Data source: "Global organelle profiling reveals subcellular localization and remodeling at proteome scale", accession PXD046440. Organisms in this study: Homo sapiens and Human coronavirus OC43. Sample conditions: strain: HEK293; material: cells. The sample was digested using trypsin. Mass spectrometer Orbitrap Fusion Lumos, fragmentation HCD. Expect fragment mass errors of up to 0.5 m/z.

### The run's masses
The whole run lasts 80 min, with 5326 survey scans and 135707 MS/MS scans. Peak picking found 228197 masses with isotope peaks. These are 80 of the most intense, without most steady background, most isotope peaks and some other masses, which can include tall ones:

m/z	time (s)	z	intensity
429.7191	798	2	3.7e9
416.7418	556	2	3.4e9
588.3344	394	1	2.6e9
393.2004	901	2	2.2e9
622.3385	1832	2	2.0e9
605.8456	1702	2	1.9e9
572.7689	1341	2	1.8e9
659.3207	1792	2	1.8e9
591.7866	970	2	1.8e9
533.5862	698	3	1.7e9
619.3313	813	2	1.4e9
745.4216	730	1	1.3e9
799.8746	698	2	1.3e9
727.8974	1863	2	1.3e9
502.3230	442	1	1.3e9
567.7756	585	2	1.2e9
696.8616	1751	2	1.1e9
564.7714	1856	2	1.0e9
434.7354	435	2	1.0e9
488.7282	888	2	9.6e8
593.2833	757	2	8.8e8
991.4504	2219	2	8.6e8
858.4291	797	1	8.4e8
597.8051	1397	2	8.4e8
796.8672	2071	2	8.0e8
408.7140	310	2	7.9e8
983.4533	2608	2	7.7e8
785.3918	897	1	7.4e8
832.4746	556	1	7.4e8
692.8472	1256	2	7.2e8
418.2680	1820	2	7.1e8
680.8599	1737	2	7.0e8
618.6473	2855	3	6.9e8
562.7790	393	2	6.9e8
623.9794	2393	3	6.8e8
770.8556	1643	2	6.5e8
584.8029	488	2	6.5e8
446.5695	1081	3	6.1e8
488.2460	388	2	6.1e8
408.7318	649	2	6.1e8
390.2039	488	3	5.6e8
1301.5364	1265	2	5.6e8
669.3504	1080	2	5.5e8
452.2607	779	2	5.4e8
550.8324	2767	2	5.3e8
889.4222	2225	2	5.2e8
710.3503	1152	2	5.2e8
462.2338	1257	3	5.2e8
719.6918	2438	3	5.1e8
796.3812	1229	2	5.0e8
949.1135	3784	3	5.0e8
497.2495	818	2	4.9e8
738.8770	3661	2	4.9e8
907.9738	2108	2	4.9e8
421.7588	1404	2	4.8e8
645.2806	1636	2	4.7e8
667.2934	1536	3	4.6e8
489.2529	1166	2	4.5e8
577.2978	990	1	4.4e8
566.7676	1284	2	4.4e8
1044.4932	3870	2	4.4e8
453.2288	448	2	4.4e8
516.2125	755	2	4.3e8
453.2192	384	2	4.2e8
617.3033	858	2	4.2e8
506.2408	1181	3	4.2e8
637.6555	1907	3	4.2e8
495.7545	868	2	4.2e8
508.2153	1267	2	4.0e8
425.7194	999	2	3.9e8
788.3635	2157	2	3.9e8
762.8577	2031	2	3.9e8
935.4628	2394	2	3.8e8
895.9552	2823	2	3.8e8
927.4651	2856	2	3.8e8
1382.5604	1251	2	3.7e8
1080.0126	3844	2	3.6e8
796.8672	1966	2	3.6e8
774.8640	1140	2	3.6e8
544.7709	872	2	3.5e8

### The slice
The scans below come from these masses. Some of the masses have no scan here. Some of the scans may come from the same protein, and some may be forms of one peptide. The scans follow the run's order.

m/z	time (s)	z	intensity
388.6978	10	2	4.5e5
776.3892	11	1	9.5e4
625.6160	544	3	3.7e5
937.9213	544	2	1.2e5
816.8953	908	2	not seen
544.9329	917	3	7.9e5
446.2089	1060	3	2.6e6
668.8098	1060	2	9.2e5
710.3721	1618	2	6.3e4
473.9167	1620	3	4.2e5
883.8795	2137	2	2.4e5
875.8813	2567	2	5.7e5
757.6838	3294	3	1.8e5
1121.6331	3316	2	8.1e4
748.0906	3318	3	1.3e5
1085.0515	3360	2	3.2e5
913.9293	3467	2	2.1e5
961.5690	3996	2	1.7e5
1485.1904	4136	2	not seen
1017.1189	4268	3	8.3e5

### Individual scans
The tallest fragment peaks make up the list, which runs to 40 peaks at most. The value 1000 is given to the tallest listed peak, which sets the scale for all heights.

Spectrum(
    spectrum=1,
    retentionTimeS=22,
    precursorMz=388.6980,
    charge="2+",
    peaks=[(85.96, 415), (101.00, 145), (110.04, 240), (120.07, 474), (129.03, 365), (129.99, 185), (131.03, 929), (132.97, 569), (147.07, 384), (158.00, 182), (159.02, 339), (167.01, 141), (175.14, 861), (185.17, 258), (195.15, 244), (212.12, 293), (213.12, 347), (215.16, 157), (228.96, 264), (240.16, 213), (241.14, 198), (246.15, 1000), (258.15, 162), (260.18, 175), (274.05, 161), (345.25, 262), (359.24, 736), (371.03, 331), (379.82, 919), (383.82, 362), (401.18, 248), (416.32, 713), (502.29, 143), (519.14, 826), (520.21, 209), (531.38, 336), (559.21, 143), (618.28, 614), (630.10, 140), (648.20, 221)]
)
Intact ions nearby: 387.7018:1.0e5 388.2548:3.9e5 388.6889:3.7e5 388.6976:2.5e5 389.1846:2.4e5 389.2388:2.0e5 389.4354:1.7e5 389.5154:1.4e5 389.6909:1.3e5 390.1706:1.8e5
Proposed peptide: SASDAGIR
Assignment confidence: 98%
From: SH3 and PX domain-containing protein 2A (SH3PXD2A, Q5TCZ1)
Peak labels: 175.14 is y1 +R, 345.25 is y3 +GI, 416.32 is y4 +A, 531.38 is y5 +D, 618.28 is y6 +S, 159.02 is b2 +SA, 246.15 is b3 +S, 131.03 is a2, 379.82 is p-H2O++

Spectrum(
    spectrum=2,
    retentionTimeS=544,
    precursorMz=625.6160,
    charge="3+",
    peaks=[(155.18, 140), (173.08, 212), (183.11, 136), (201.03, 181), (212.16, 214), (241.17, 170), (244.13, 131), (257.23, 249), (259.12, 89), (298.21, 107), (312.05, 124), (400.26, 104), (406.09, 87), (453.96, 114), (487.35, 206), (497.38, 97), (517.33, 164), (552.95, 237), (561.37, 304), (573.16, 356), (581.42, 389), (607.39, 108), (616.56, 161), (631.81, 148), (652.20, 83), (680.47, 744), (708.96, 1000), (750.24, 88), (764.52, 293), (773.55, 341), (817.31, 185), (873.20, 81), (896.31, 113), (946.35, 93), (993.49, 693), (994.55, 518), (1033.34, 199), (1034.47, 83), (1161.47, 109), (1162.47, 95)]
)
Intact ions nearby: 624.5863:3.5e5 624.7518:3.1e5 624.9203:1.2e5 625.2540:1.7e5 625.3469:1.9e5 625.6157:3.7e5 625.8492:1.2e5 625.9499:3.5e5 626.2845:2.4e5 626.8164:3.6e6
Proposed peptide: EAEEGPTGASESQDSPRK
Assignment confidence: 99%
From: SH3 and PX domain-containing protein 2A (SH3PXD2A, Q5TCZ1)
Peak labels: 400.26 is y3 +PRK, 487.35 is y4 +S, 244.13 is y4++, 817.31 is y7 +SQD, 946.35 is y8 +E, 1033.34 is y9 +S, 517.33 is y9++, 552.95 is y10++ +A, 1161.47 is y11 +G, 581.42 is y11++, 631.81 is y12++ +T, 680.47 is y13++ +P, 453.96 is y13+++, 708.96 is y14++ +G, 773.55 is y15++ +E, 873.20 is y17++ +AE, 201.03 is b2 +EA, 573.16 is b12++, 764.52 is y15-H2O++, 183.11 is b2-H2O, 312.05 is b3-H2O, 173.08 is a2, 1034.47 is y9 M+1, 1162.47 is y11 M+1

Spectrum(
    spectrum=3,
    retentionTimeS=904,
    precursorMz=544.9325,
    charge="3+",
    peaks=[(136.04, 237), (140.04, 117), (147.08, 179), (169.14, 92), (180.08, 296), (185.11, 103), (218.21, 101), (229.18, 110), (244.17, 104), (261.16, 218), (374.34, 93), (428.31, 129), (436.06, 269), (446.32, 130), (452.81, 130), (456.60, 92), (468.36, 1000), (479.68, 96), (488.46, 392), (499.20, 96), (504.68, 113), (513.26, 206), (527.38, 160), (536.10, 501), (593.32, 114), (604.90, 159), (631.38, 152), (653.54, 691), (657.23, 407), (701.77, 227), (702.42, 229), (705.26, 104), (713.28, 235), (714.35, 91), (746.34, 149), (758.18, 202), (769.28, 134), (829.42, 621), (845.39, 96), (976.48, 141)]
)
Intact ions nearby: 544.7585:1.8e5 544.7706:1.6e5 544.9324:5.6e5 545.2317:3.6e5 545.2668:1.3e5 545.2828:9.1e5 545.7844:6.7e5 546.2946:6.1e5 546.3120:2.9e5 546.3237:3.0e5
Proposed peptide: ETPPAEGEGHEAPIAK
Assignment confidence: 99%
From: SH3 and PX domain-containing protein 2A (SH3PXD2A, Q5TCZ1)
Peak labels: 147.08 is y1 +K, 218.21 is y2 +A, 428.31 is y4 +PI, 499.20 is y5 +A, 504.68 is y10++, 604.90 is y12++ +AE, 653.54 is y13++ +P, 436.06 is y13+++, 701.77 is y14++ +P, 468.36 is y14+++

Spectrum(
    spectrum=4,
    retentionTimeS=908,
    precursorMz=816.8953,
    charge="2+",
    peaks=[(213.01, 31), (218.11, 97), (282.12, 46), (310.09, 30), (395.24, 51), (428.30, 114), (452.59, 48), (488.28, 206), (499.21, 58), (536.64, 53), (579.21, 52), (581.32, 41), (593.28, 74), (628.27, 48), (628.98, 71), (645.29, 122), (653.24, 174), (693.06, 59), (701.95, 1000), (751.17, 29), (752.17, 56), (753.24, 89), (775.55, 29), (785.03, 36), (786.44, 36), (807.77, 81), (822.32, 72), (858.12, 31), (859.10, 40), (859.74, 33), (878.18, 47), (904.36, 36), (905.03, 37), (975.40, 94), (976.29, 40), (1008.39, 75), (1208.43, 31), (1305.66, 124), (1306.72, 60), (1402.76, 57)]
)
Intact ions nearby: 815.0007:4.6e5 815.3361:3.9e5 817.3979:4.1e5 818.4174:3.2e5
The same neutral mass as scan 3, at another charge and at about the same time. The peaks in common include scan 3's y2, y4, y5, y13++ and y14++.
Proposed peptide: ETPPAEGEGHEAPIAK
Assignment confidence: 99%
From: SH3 and PX domain-containing protein 2A (SH3PXD2A, Q5TCZ1)
Peak labels: 218.11 is y2 +AK, 428.30 is y4 +PI, 499.21 is y5 +A, 628.27 is y6 +E, 822.32 is y8 +GH, 1008.39 is y10 +GE, 1208.43 is y12 +AE, 1305.66 is y13 +P, 653.24 is y13++, 1402.76 is y14 +P, 701.95 is y14++, 213.01 is b2-H2O, 310.09 is b3-H2O, 807.77 is p-H2O++, 1306.72 is y13 M+1

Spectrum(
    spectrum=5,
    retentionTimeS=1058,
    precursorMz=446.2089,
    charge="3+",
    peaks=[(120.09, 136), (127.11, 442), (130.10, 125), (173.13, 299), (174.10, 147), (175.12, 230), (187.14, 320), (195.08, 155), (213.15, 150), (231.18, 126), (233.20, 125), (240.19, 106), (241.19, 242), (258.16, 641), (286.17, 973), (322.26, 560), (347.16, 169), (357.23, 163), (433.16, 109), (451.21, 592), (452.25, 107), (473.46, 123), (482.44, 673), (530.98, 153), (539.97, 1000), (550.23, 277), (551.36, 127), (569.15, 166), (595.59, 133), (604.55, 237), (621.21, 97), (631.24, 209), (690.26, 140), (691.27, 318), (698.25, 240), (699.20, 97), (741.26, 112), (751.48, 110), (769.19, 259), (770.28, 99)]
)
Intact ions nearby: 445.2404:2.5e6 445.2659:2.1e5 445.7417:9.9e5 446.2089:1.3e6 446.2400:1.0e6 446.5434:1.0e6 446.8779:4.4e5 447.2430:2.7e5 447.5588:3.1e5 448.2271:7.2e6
Proposed peptide: EEDGREAVEFR
Assignment confidence: 99%
From: Proton-activated chloride channel (PACC1, Q9H813)
Peak labels: 175.12 is y1 +R, 322.26 is y2 +F, 451.21 is y3 +E, 550.23 is y4 +V, 621.21 is y5 +A, 482.44 is y8++ +GRE, 539.97 is y9++ +D, 604.55 is y10++ +E, 433.16 is y3-H2O, 698.25 is b6-H2O, 231.18 is a2, 120.09 is imm(F), 452.25 is y3 M+1, 551.36 is y4 M+1, 699.20 is b6-H2O M+1

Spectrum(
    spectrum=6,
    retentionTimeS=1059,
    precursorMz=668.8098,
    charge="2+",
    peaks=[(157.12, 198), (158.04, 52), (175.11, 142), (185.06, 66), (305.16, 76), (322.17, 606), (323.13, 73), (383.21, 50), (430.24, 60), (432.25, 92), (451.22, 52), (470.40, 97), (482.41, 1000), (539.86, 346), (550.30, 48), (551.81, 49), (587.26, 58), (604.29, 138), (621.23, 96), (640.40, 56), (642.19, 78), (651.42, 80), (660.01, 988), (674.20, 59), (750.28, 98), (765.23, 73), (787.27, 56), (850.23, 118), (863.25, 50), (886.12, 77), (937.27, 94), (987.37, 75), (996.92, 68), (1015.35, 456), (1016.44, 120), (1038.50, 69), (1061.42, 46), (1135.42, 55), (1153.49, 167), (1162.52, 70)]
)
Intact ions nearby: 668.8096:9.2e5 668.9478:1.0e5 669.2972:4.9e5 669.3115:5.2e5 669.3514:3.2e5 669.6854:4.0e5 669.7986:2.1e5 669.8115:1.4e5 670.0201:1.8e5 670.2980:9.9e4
Same neutral mass as scan 5, at another charge and at about the same time. The peaks in common include scan 5's y1, y2, y3, y4, y5, y8++ and y9++.
Proposed peptide: EEDGREAVEFR
Assignment confidence: 99%
From: Proton-activated chloride channel (PACC1, Q9H813)
Peak labels: 175.11 is y1 +R, 322.17 is y2 +F, 451.22 is y3 +E, 550.30 is y4 +V, 621.23 is y5 +A, 750.28 is y6 +E, 482.41 is y8++ +GR, 539.86 is y9++ +D, 587.26 is b5, 787.27 is b7 +EA, 886.12 is b8 +V, 1015.35 is b9 +E, 1162.52 is b10 +F, 157.12 is y1-H2O, 305.16 is y2-NH3, 1061.42 is y9-NH3, 987.37 is a9, 604.29 is y10++ or y5-NH3, 660.01 is p-H2O++, 1016.44 is b9 M+1

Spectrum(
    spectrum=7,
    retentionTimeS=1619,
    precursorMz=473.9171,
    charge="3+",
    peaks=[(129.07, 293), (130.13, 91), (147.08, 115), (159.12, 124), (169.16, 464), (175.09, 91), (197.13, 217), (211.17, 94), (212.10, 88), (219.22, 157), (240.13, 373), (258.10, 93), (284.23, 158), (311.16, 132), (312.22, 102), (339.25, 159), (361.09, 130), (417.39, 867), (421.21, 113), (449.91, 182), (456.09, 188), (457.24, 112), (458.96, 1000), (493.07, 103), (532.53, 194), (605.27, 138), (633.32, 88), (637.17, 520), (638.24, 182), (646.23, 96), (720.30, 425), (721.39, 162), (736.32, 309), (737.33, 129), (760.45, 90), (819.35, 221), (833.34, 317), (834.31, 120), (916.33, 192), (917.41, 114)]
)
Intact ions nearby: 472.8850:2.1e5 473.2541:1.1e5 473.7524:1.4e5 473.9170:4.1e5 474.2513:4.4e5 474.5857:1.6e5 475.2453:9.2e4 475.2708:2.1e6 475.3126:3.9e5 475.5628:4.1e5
Proposed peptide: EQVFPVDALHHK
Assignment confidence: 99%
From: DNA polymerase subunit gamma-2 (POLG2, Q9UHN1)
Peak labels: 147.08 is y1 +K, 284.23 is y2 +H, 421.21 is y3 +H, 211.17 is y3++, 605.27 is y5 +AL, 720.30 is y6 +D, 361.09 is y6++, 819.35 is y7 +V, 916.33 is y8 +P, 458.96 is y8++, 532.53 is y9++ +F, 646.23 is y11++ +QV, 258.10 is b2 +EQ, 637.17 is b11++, 129.07 is y1-H2O, 721.39 is y6 M+1, 917.41 is y8 M+1

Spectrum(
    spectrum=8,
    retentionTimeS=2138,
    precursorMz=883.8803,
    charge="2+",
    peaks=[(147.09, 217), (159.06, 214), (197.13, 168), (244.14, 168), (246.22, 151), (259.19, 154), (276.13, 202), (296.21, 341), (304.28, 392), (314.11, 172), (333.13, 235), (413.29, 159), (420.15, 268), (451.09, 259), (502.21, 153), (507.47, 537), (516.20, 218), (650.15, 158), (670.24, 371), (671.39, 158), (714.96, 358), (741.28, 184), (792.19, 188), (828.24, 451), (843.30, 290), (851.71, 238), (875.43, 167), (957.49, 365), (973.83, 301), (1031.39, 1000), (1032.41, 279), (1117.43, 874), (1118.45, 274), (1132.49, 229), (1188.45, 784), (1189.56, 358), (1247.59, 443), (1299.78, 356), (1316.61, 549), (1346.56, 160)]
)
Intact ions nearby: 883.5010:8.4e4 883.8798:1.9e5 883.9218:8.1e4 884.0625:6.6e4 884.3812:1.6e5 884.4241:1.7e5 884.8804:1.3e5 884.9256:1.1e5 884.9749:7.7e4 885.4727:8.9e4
Proposed peptide: VGFM(+15.99)QAC(+57.02)ESAYSSWK
Assignment confidence: 99%
From: Proton-activated chloride channel (PACC1, Q9H813)
Peak labels: 147.09 is y1 +K, 333.13 is y2 +W, 420.15 is y3 +S, 507.47 is y4 +S, 670.24 is y5 +Y, 741.28 is y6 +A, 828.24 is y7 +S, 957.49 is y8 +E, 1117.43 is y9 +C(+57.02), 1188.45 is y10 +A, 1316.61 is y11 +Q, 304.28 is b3 +VGF, 451.09 is b4 +M(+15.99), 650.15 is b6 +QA, 792.19 is b7-H2O, 276.13 is a3, 159.06 is imm(W), 671.39 is y5 M+1, 1118.45 is y9 M+1, 1189.56 is y10 M+1

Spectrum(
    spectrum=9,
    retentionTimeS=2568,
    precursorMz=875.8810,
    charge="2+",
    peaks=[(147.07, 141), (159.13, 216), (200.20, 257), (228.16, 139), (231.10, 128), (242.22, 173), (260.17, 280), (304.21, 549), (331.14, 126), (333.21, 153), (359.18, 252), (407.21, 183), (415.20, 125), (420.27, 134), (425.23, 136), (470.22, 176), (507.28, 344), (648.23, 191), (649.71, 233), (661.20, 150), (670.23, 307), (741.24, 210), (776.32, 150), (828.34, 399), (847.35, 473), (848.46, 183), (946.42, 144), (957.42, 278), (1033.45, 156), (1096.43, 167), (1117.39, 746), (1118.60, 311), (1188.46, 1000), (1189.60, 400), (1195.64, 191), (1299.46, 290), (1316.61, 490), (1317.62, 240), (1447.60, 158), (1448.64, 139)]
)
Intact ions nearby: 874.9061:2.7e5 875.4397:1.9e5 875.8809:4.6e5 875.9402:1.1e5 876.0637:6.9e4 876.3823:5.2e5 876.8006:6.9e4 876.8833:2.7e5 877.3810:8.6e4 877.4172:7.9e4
Against scan 8, this peptide measures about 16.00 Da lighter. Shared peaks include that scan's y4, y5, y6, y7, y8, y9, y10 and y11.
Proposed peptide: VGFMQAC(+57.02)ESAYSSWK
Assignment confidence: 99%
From: Proton-activated chloride channel (PACC1, Q9H813)
Peak labels: 147.07 is y1 +K, 333.21 is y2 +W, 420.27 is y3 +S, 507.28 is y4 +S, 670.23 is y5 +Y, 741.24 is y6 +A, 828.34 is y7 +S, 957.42 is y8 +E, 1117.39 is y9 +C(+57.02), 1188.46 is y10 +A, 1316.61 is y11 +Q, 1447.60 is y12 +M, 304.21 is b3 +VGF, 470.22 is y8-H2O++, 1299.46 is y11-NH3, 649.71 is y11-H2O++, 776.32 is b7-H2O, 407.21 is a4, 159.13 is imm(W), 1189.60 is y10 M+1, 1317.62 is y11 M+1, 1448.64 is y12 M+1

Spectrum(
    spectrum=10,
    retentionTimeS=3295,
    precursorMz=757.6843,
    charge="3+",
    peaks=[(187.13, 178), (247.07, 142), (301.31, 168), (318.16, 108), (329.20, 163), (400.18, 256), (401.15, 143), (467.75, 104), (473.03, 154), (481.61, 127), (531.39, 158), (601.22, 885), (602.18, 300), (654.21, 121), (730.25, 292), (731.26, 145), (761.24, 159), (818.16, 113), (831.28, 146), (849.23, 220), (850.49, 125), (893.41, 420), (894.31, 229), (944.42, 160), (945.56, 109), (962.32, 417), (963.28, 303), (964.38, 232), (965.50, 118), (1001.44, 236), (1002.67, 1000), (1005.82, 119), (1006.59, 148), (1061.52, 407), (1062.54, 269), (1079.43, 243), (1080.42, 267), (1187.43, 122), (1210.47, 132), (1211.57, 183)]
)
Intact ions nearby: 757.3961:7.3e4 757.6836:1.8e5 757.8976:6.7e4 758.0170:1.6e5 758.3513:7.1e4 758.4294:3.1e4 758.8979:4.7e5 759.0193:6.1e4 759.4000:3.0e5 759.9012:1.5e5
Proposed peptide: FFDH(+57.02)SGTLVMDAYEPEISR
Assignment confidence: 35%
Next best: (+57.02)-FFDHSGTLVMDAYEPEISR (20%); FFD(+57.02)HSGTLVMDAYEPEISR (10%); something unlisted (35%)
The peaks do not settle the modification site.
From: Signal peptidase complex subunit 2 (SPCS2, Q15005), if the peptide is right
Peak labels for the leading candidate: 601.22 is y5, 301.31 is y5++, 730.25 is y6 +E, 893.41 is y7 +Y, 964.38 is y8 +A, 1079.43 is y9 +D, 1210.47 is y10 +M, 849.23 is b7, 962.32 is b8 +L, 481.61 is b8++, 1061.52 is b9 +V, 654.21 is b11++ +MD, 1005.82 is b17++, 831.28 is b7-H2O, 944.42 is b8-H2O, 531.39 is b9++ or y9-H2O++, 602.18 is y5 M+1, 731.26 is y6 M+1, 894.31 is y7 M+1, 945.56 is b8-H2O M+1, 963.28 is b8 M+1, 965.50 is y8 M+1

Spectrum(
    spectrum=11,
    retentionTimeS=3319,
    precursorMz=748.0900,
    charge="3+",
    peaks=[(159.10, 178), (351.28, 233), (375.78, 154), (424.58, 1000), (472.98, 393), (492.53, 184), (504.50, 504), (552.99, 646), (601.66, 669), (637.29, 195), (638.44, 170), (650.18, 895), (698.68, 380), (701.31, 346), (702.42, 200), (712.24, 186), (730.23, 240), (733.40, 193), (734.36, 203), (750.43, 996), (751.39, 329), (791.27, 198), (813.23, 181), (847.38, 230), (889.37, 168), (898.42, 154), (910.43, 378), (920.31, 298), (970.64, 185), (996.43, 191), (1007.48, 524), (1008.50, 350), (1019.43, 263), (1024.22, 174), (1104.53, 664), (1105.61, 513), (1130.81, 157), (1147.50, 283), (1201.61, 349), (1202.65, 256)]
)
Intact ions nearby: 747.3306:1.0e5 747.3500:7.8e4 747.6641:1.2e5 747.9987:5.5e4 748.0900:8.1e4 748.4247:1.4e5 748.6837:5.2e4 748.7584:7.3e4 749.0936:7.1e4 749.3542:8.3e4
Proposed peptide: GPQQLLLPPPPPPPPAAALDGAK
Assignment confidence: 90%
From: Forkhead box protein G1 (FOXG1, P55316)
Peak labels: 910.43 is y10, 1007.48 is y11 +P, 504.50 is y11++, 1104.53 is y12 +P, 552.99 is y12++, 1201.61 is y13 +P, 601.66 is y13++, 650.18 is y14++ +P, 698.68 is y15++ +P, 637.29 is b6, 750.43 is b7 +L, 375.78 is b7++, 847.38 is b8 +P, 733.40 is b7-NH3, 751.39 is b7 M+1, 1008.50 is y11 M+1, 1105.61 is y12 M+1, 1202.65 is y13 M+1

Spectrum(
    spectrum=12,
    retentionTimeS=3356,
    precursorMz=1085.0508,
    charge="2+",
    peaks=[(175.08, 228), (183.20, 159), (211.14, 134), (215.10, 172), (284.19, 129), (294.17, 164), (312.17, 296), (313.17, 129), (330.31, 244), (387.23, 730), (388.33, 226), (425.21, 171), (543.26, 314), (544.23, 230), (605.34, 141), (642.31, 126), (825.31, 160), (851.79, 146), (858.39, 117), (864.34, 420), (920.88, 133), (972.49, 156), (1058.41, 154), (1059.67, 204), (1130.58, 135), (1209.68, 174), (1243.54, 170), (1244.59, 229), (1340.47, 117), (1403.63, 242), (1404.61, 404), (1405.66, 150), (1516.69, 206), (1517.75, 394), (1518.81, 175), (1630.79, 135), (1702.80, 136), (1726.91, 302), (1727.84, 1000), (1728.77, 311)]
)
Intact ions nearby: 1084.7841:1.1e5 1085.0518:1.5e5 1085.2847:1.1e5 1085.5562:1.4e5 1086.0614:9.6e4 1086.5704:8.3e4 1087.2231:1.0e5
Proposed peptide: EISLPILC(+57.02)NASNGSAVGVPDR
Assignment confidence: 99%
From: SH3 and PX domain-containing protein 2A (SH3PXD2A, Q5TCZ1)
Peak labels: 175.08 is y1 +R, 387.23 is y3 +PD, 543.26 is y5 +GV, 642.31 is y6 +V, 1058.41 is y11, 1243.54 is y13 +NA, 1403.63 is y14 +C(+57.02), 1516.69 is y15 +L, 1726.91 is y17 +PI, 864.34 is y17++, 330.31 is b3 +EIS, 312.17 is b3-H2O, 425.21 is b4-H2O, 215.10 is a2, 388.33 is y3 M+1

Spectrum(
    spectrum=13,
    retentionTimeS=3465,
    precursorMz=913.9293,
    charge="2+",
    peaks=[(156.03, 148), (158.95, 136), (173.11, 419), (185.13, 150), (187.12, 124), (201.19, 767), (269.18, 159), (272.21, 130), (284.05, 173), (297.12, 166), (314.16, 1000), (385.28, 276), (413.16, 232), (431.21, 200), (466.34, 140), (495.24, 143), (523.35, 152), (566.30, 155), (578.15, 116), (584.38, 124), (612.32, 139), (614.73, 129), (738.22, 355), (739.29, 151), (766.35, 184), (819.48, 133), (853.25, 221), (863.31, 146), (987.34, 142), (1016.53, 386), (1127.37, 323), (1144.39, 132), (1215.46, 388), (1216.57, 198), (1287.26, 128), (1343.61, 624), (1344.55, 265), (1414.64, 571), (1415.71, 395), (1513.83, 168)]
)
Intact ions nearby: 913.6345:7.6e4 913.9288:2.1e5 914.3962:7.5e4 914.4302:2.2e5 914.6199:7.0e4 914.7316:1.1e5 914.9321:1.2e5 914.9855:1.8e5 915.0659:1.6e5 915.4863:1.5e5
Proposed peptide: SLLVAGAAQYDC(+57.02)FFQH
Assignment confidence: 99%
From: CLIP-associating protein 2 (CLASP2, O75122)
Peak labels: 156.03 is y1 +H, 284.05 is y2 +Q, 431.21 is y3 +F, 578.15 is y4 +F, 738.22 is y5 +C(+57.02), 853.25 is y6 +D, 1016.53 is y7 +Y, 1144.39 is y8 +Q, 1215.46 is y9 +A, 1343.61 is y11 +GA, 1414.64 is y12 +A, 1513.83 is y13 +V, 201.19 is b2 +SL, 314.16 is b3 +L, 612.32 is b7, 1127.37 is y8-NH3, 466.34 is b5-H2O, 523.35 is b6-H2O, 173.11 is a2, 385.28 is a4, 584.38 is a7, 413.16 is b4 or y3-H2O, 739.29 is y5 M+1, 1216.57 is y9 M+1, 1344.55 is y11 M+1, 1415.71 is y12 M+1

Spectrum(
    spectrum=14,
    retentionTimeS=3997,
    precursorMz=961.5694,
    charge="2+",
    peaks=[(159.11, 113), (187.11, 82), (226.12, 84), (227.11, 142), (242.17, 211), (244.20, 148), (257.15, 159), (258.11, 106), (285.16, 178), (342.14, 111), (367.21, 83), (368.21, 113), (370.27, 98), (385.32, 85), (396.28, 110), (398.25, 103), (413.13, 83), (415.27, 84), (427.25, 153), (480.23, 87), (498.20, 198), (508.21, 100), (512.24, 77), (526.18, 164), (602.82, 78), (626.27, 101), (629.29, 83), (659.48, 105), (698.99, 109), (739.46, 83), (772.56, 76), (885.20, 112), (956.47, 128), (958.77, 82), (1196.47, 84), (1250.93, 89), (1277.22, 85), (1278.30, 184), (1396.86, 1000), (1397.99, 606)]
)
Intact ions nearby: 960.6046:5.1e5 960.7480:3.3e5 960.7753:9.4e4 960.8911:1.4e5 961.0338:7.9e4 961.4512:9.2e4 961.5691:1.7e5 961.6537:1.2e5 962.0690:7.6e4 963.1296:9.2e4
Proposed peptide: LQQGVPETIALLTLANIK
Assignment confidence: 90%
From: Phospholipid-transporting ATPase ID (ATP8B2, P98198)
Peak labels: 659.48 is y6, 772.56 is y7 +L, 956.47 is y9 +AL, 1396.86 is y13, 698.99 is y13++, 242.17 is b2 +LQ, 370.27 is b3 +Q, 427.25 is b4 +G, 526.18 is b5 +V, 508.21 is b5-H2O, 342.14 is a3, 498.20 is a5, 1397.99 is y13 M+1

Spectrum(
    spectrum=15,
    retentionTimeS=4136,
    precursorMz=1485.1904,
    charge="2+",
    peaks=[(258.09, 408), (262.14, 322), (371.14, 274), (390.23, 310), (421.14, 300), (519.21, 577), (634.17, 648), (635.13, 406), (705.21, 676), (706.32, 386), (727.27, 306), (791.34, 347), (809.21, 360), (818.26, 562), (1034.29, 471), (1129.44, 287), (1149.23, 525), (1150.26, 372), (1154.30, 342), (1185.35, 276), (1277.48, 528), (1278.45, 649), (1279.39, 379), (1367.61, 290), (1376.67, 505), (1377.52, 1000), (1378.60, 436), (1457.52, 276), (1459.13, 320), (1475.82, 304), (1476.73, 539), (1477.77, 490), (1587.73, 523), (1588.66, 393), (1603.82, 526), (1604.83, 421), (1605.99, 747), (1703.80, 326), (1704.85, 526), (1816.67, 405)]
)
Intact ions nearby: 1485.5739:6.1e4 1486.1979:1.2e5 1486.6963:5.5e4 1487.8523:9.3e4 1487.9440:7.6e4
Proposed peptide: STSYQELSEELVQVVENSELADEQDK
Assignment confidence: 99%
From: Proton-activated chloride channel (PACC1, Q9H813)
Peak labels: 262.14 is y2 +DK, 390.23 is y3 +Q, 519.21 is y4 +E, 634.17 is y5 +D, 705.21 is y6 +A, 818.26 is y7 +L, 1034.29 is y9 +SE, 1277.48 is y11 +EN, 1376.67 is y12 +V, 1603.82 is y14 +QV, 809.21 is b7, 1154.30 is b10 +SEE, 1457.52 is y13-H2O, 258.09 is b3-H2O, 421.14 is b4-H2O, 791.34 is b7-H2O, 706.32 is y6 M+1, 1604.83 is y14 M+1

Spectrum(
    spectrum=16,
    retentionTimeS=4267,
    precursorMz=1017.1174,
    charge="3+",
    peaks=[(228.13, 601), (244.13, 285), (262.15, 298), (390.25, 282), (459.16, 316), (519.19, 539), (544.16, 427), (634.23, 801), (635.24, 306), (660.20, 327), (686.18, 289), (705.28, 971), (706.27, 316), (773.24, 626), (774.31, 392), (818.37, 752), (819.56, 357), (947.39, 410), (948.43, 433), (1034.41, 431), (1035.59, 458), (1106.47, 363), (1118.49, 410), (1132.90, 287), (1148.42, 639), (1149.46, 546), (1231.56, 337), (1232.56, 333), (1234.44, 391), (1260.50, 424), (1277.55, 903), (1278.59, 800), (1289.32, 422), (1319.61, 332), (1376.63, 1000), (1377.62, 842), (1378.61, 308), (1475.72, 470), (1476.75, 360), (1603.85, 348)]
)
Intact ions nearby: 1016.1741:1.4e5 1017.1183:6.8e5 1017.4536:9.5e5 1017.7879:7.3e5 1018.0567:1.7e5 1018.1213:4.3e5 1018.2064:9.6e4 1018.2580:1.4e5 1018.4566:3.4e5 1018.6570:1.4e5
Proposed peptide: STSYQELS(+79.97)EELVQVVENSELADEQDK
Assignment confidence: 30%
Next best: S(+79.97)TSYQELSEELVQVVENSELADEQDK (25%); STS(+79.97)YQELSEELVQVVENSELADEQDK (20%); STSY(+79.97)QELSEELVQVVENSELADEQDK (10%)
The peaks do not settle the modification site.
From: Proton-activated chloride channel (PACC1, Q9H813)
Peak labels for the leading candidate: 262.15 is y2 +DK, 390.25 is y3 +Q, 519.19 is y4 +E, 634.23 is y5 +D, 705.28 is y6 +A, 818.37 is y7 +L, 947.39 is y8 +E, 1034.41 is y9 +S, 1148.42 is y10 +N, 1277.55 is y11 +E, 1376.63 is y12 +V, 1475.72 is y13 +V, 1603.85 is y14 +Q, 1234.44 is b10, 244.13 is y2-H2O, 635.24 is y5 M+1, 706.27 is y6 M+1, 819.56 is y7 M+1, 1149.46 is y10 M+1, 1278.59 is y11 M+1, 1377.62 is y12 M+1, 1476.75 is y13 M+1

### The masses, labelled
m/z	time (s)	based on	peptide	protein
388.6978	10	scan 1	SASDAGIR	SH3PXD2A
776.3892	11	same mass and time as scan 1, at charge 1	SASDAGIR	SH3PXD2A
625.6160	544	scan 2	EAEEGPTGASESQDSPRK	SH3PXD2A
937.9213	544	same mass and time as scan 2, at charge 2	EAEEGPTGASESQDSPRK	SH3PXD2A
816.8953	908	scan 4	ETPPAEGEGHEAPIAK	SH3PXD2A
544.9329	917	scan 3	ETPPAEGEGHEAPIAK	SH3PXD2A
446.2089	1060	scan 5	EEDGREAVEFR	PACC1
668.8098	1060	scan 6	EEDGREAVEFR	PACC1
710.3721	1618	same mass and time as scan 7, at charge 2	EQVFPVDALHHK	POLG2
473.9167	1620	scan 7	EQVFPVDALHHK	POLG2
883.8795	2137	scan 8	VGFM(+15.99)QAC(+57.02)ESAYSSWK	PACC1
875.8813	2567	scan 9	VGFMQAC(+57.02)ESAYSSWK	PACC1
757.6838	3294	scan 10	FFDH(+57.02)SGTLVMDAYEPEISR (only a guess)	SPCS2, if the peptide is right
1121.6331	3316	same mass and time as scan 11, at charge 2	GPQQLLLPPPPPPPPAAALDGAK	FOXG1
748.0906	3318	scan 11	GPQQLLLPPPPPPPPAAALDGAK	FOXG1
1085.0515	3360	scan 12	EISLPILC(+57.02)NASNGSAVGVPDR	SH3PXD2A
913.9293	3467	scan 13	SLLVAGAAQYDC(+57.02)FFQH	CLASP2
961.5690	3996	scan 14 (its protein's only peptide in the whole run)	LQQGVPETIALLTLANIK	ATP8B2 (rests on one peptide)
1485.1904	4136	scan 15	STSYQELSEELVQVVENSELADEQDK	PACC1
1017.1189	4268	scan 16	STSYQELS(+79.97)EELVQVVENSELADEQDK (site uncertain)	PACC1

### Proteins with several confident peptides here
- Scans 1, 2, 3, 4 and 12: 4 peptides of SH3 and PX domain-containing protein 2A (SH3PXD2A, Q5TCZ1). These scans cover residues 360-375, 377-397, 533-550 and 722-729 of its 1133 residues.
- Scans 5, 6, 8, 9, 15 and 16: 3 peptides of Proton-activated chloride channel (PACC1, Q9H813). These scans cover residues 7-32, 217-231 and 249-259 of its 350 residues.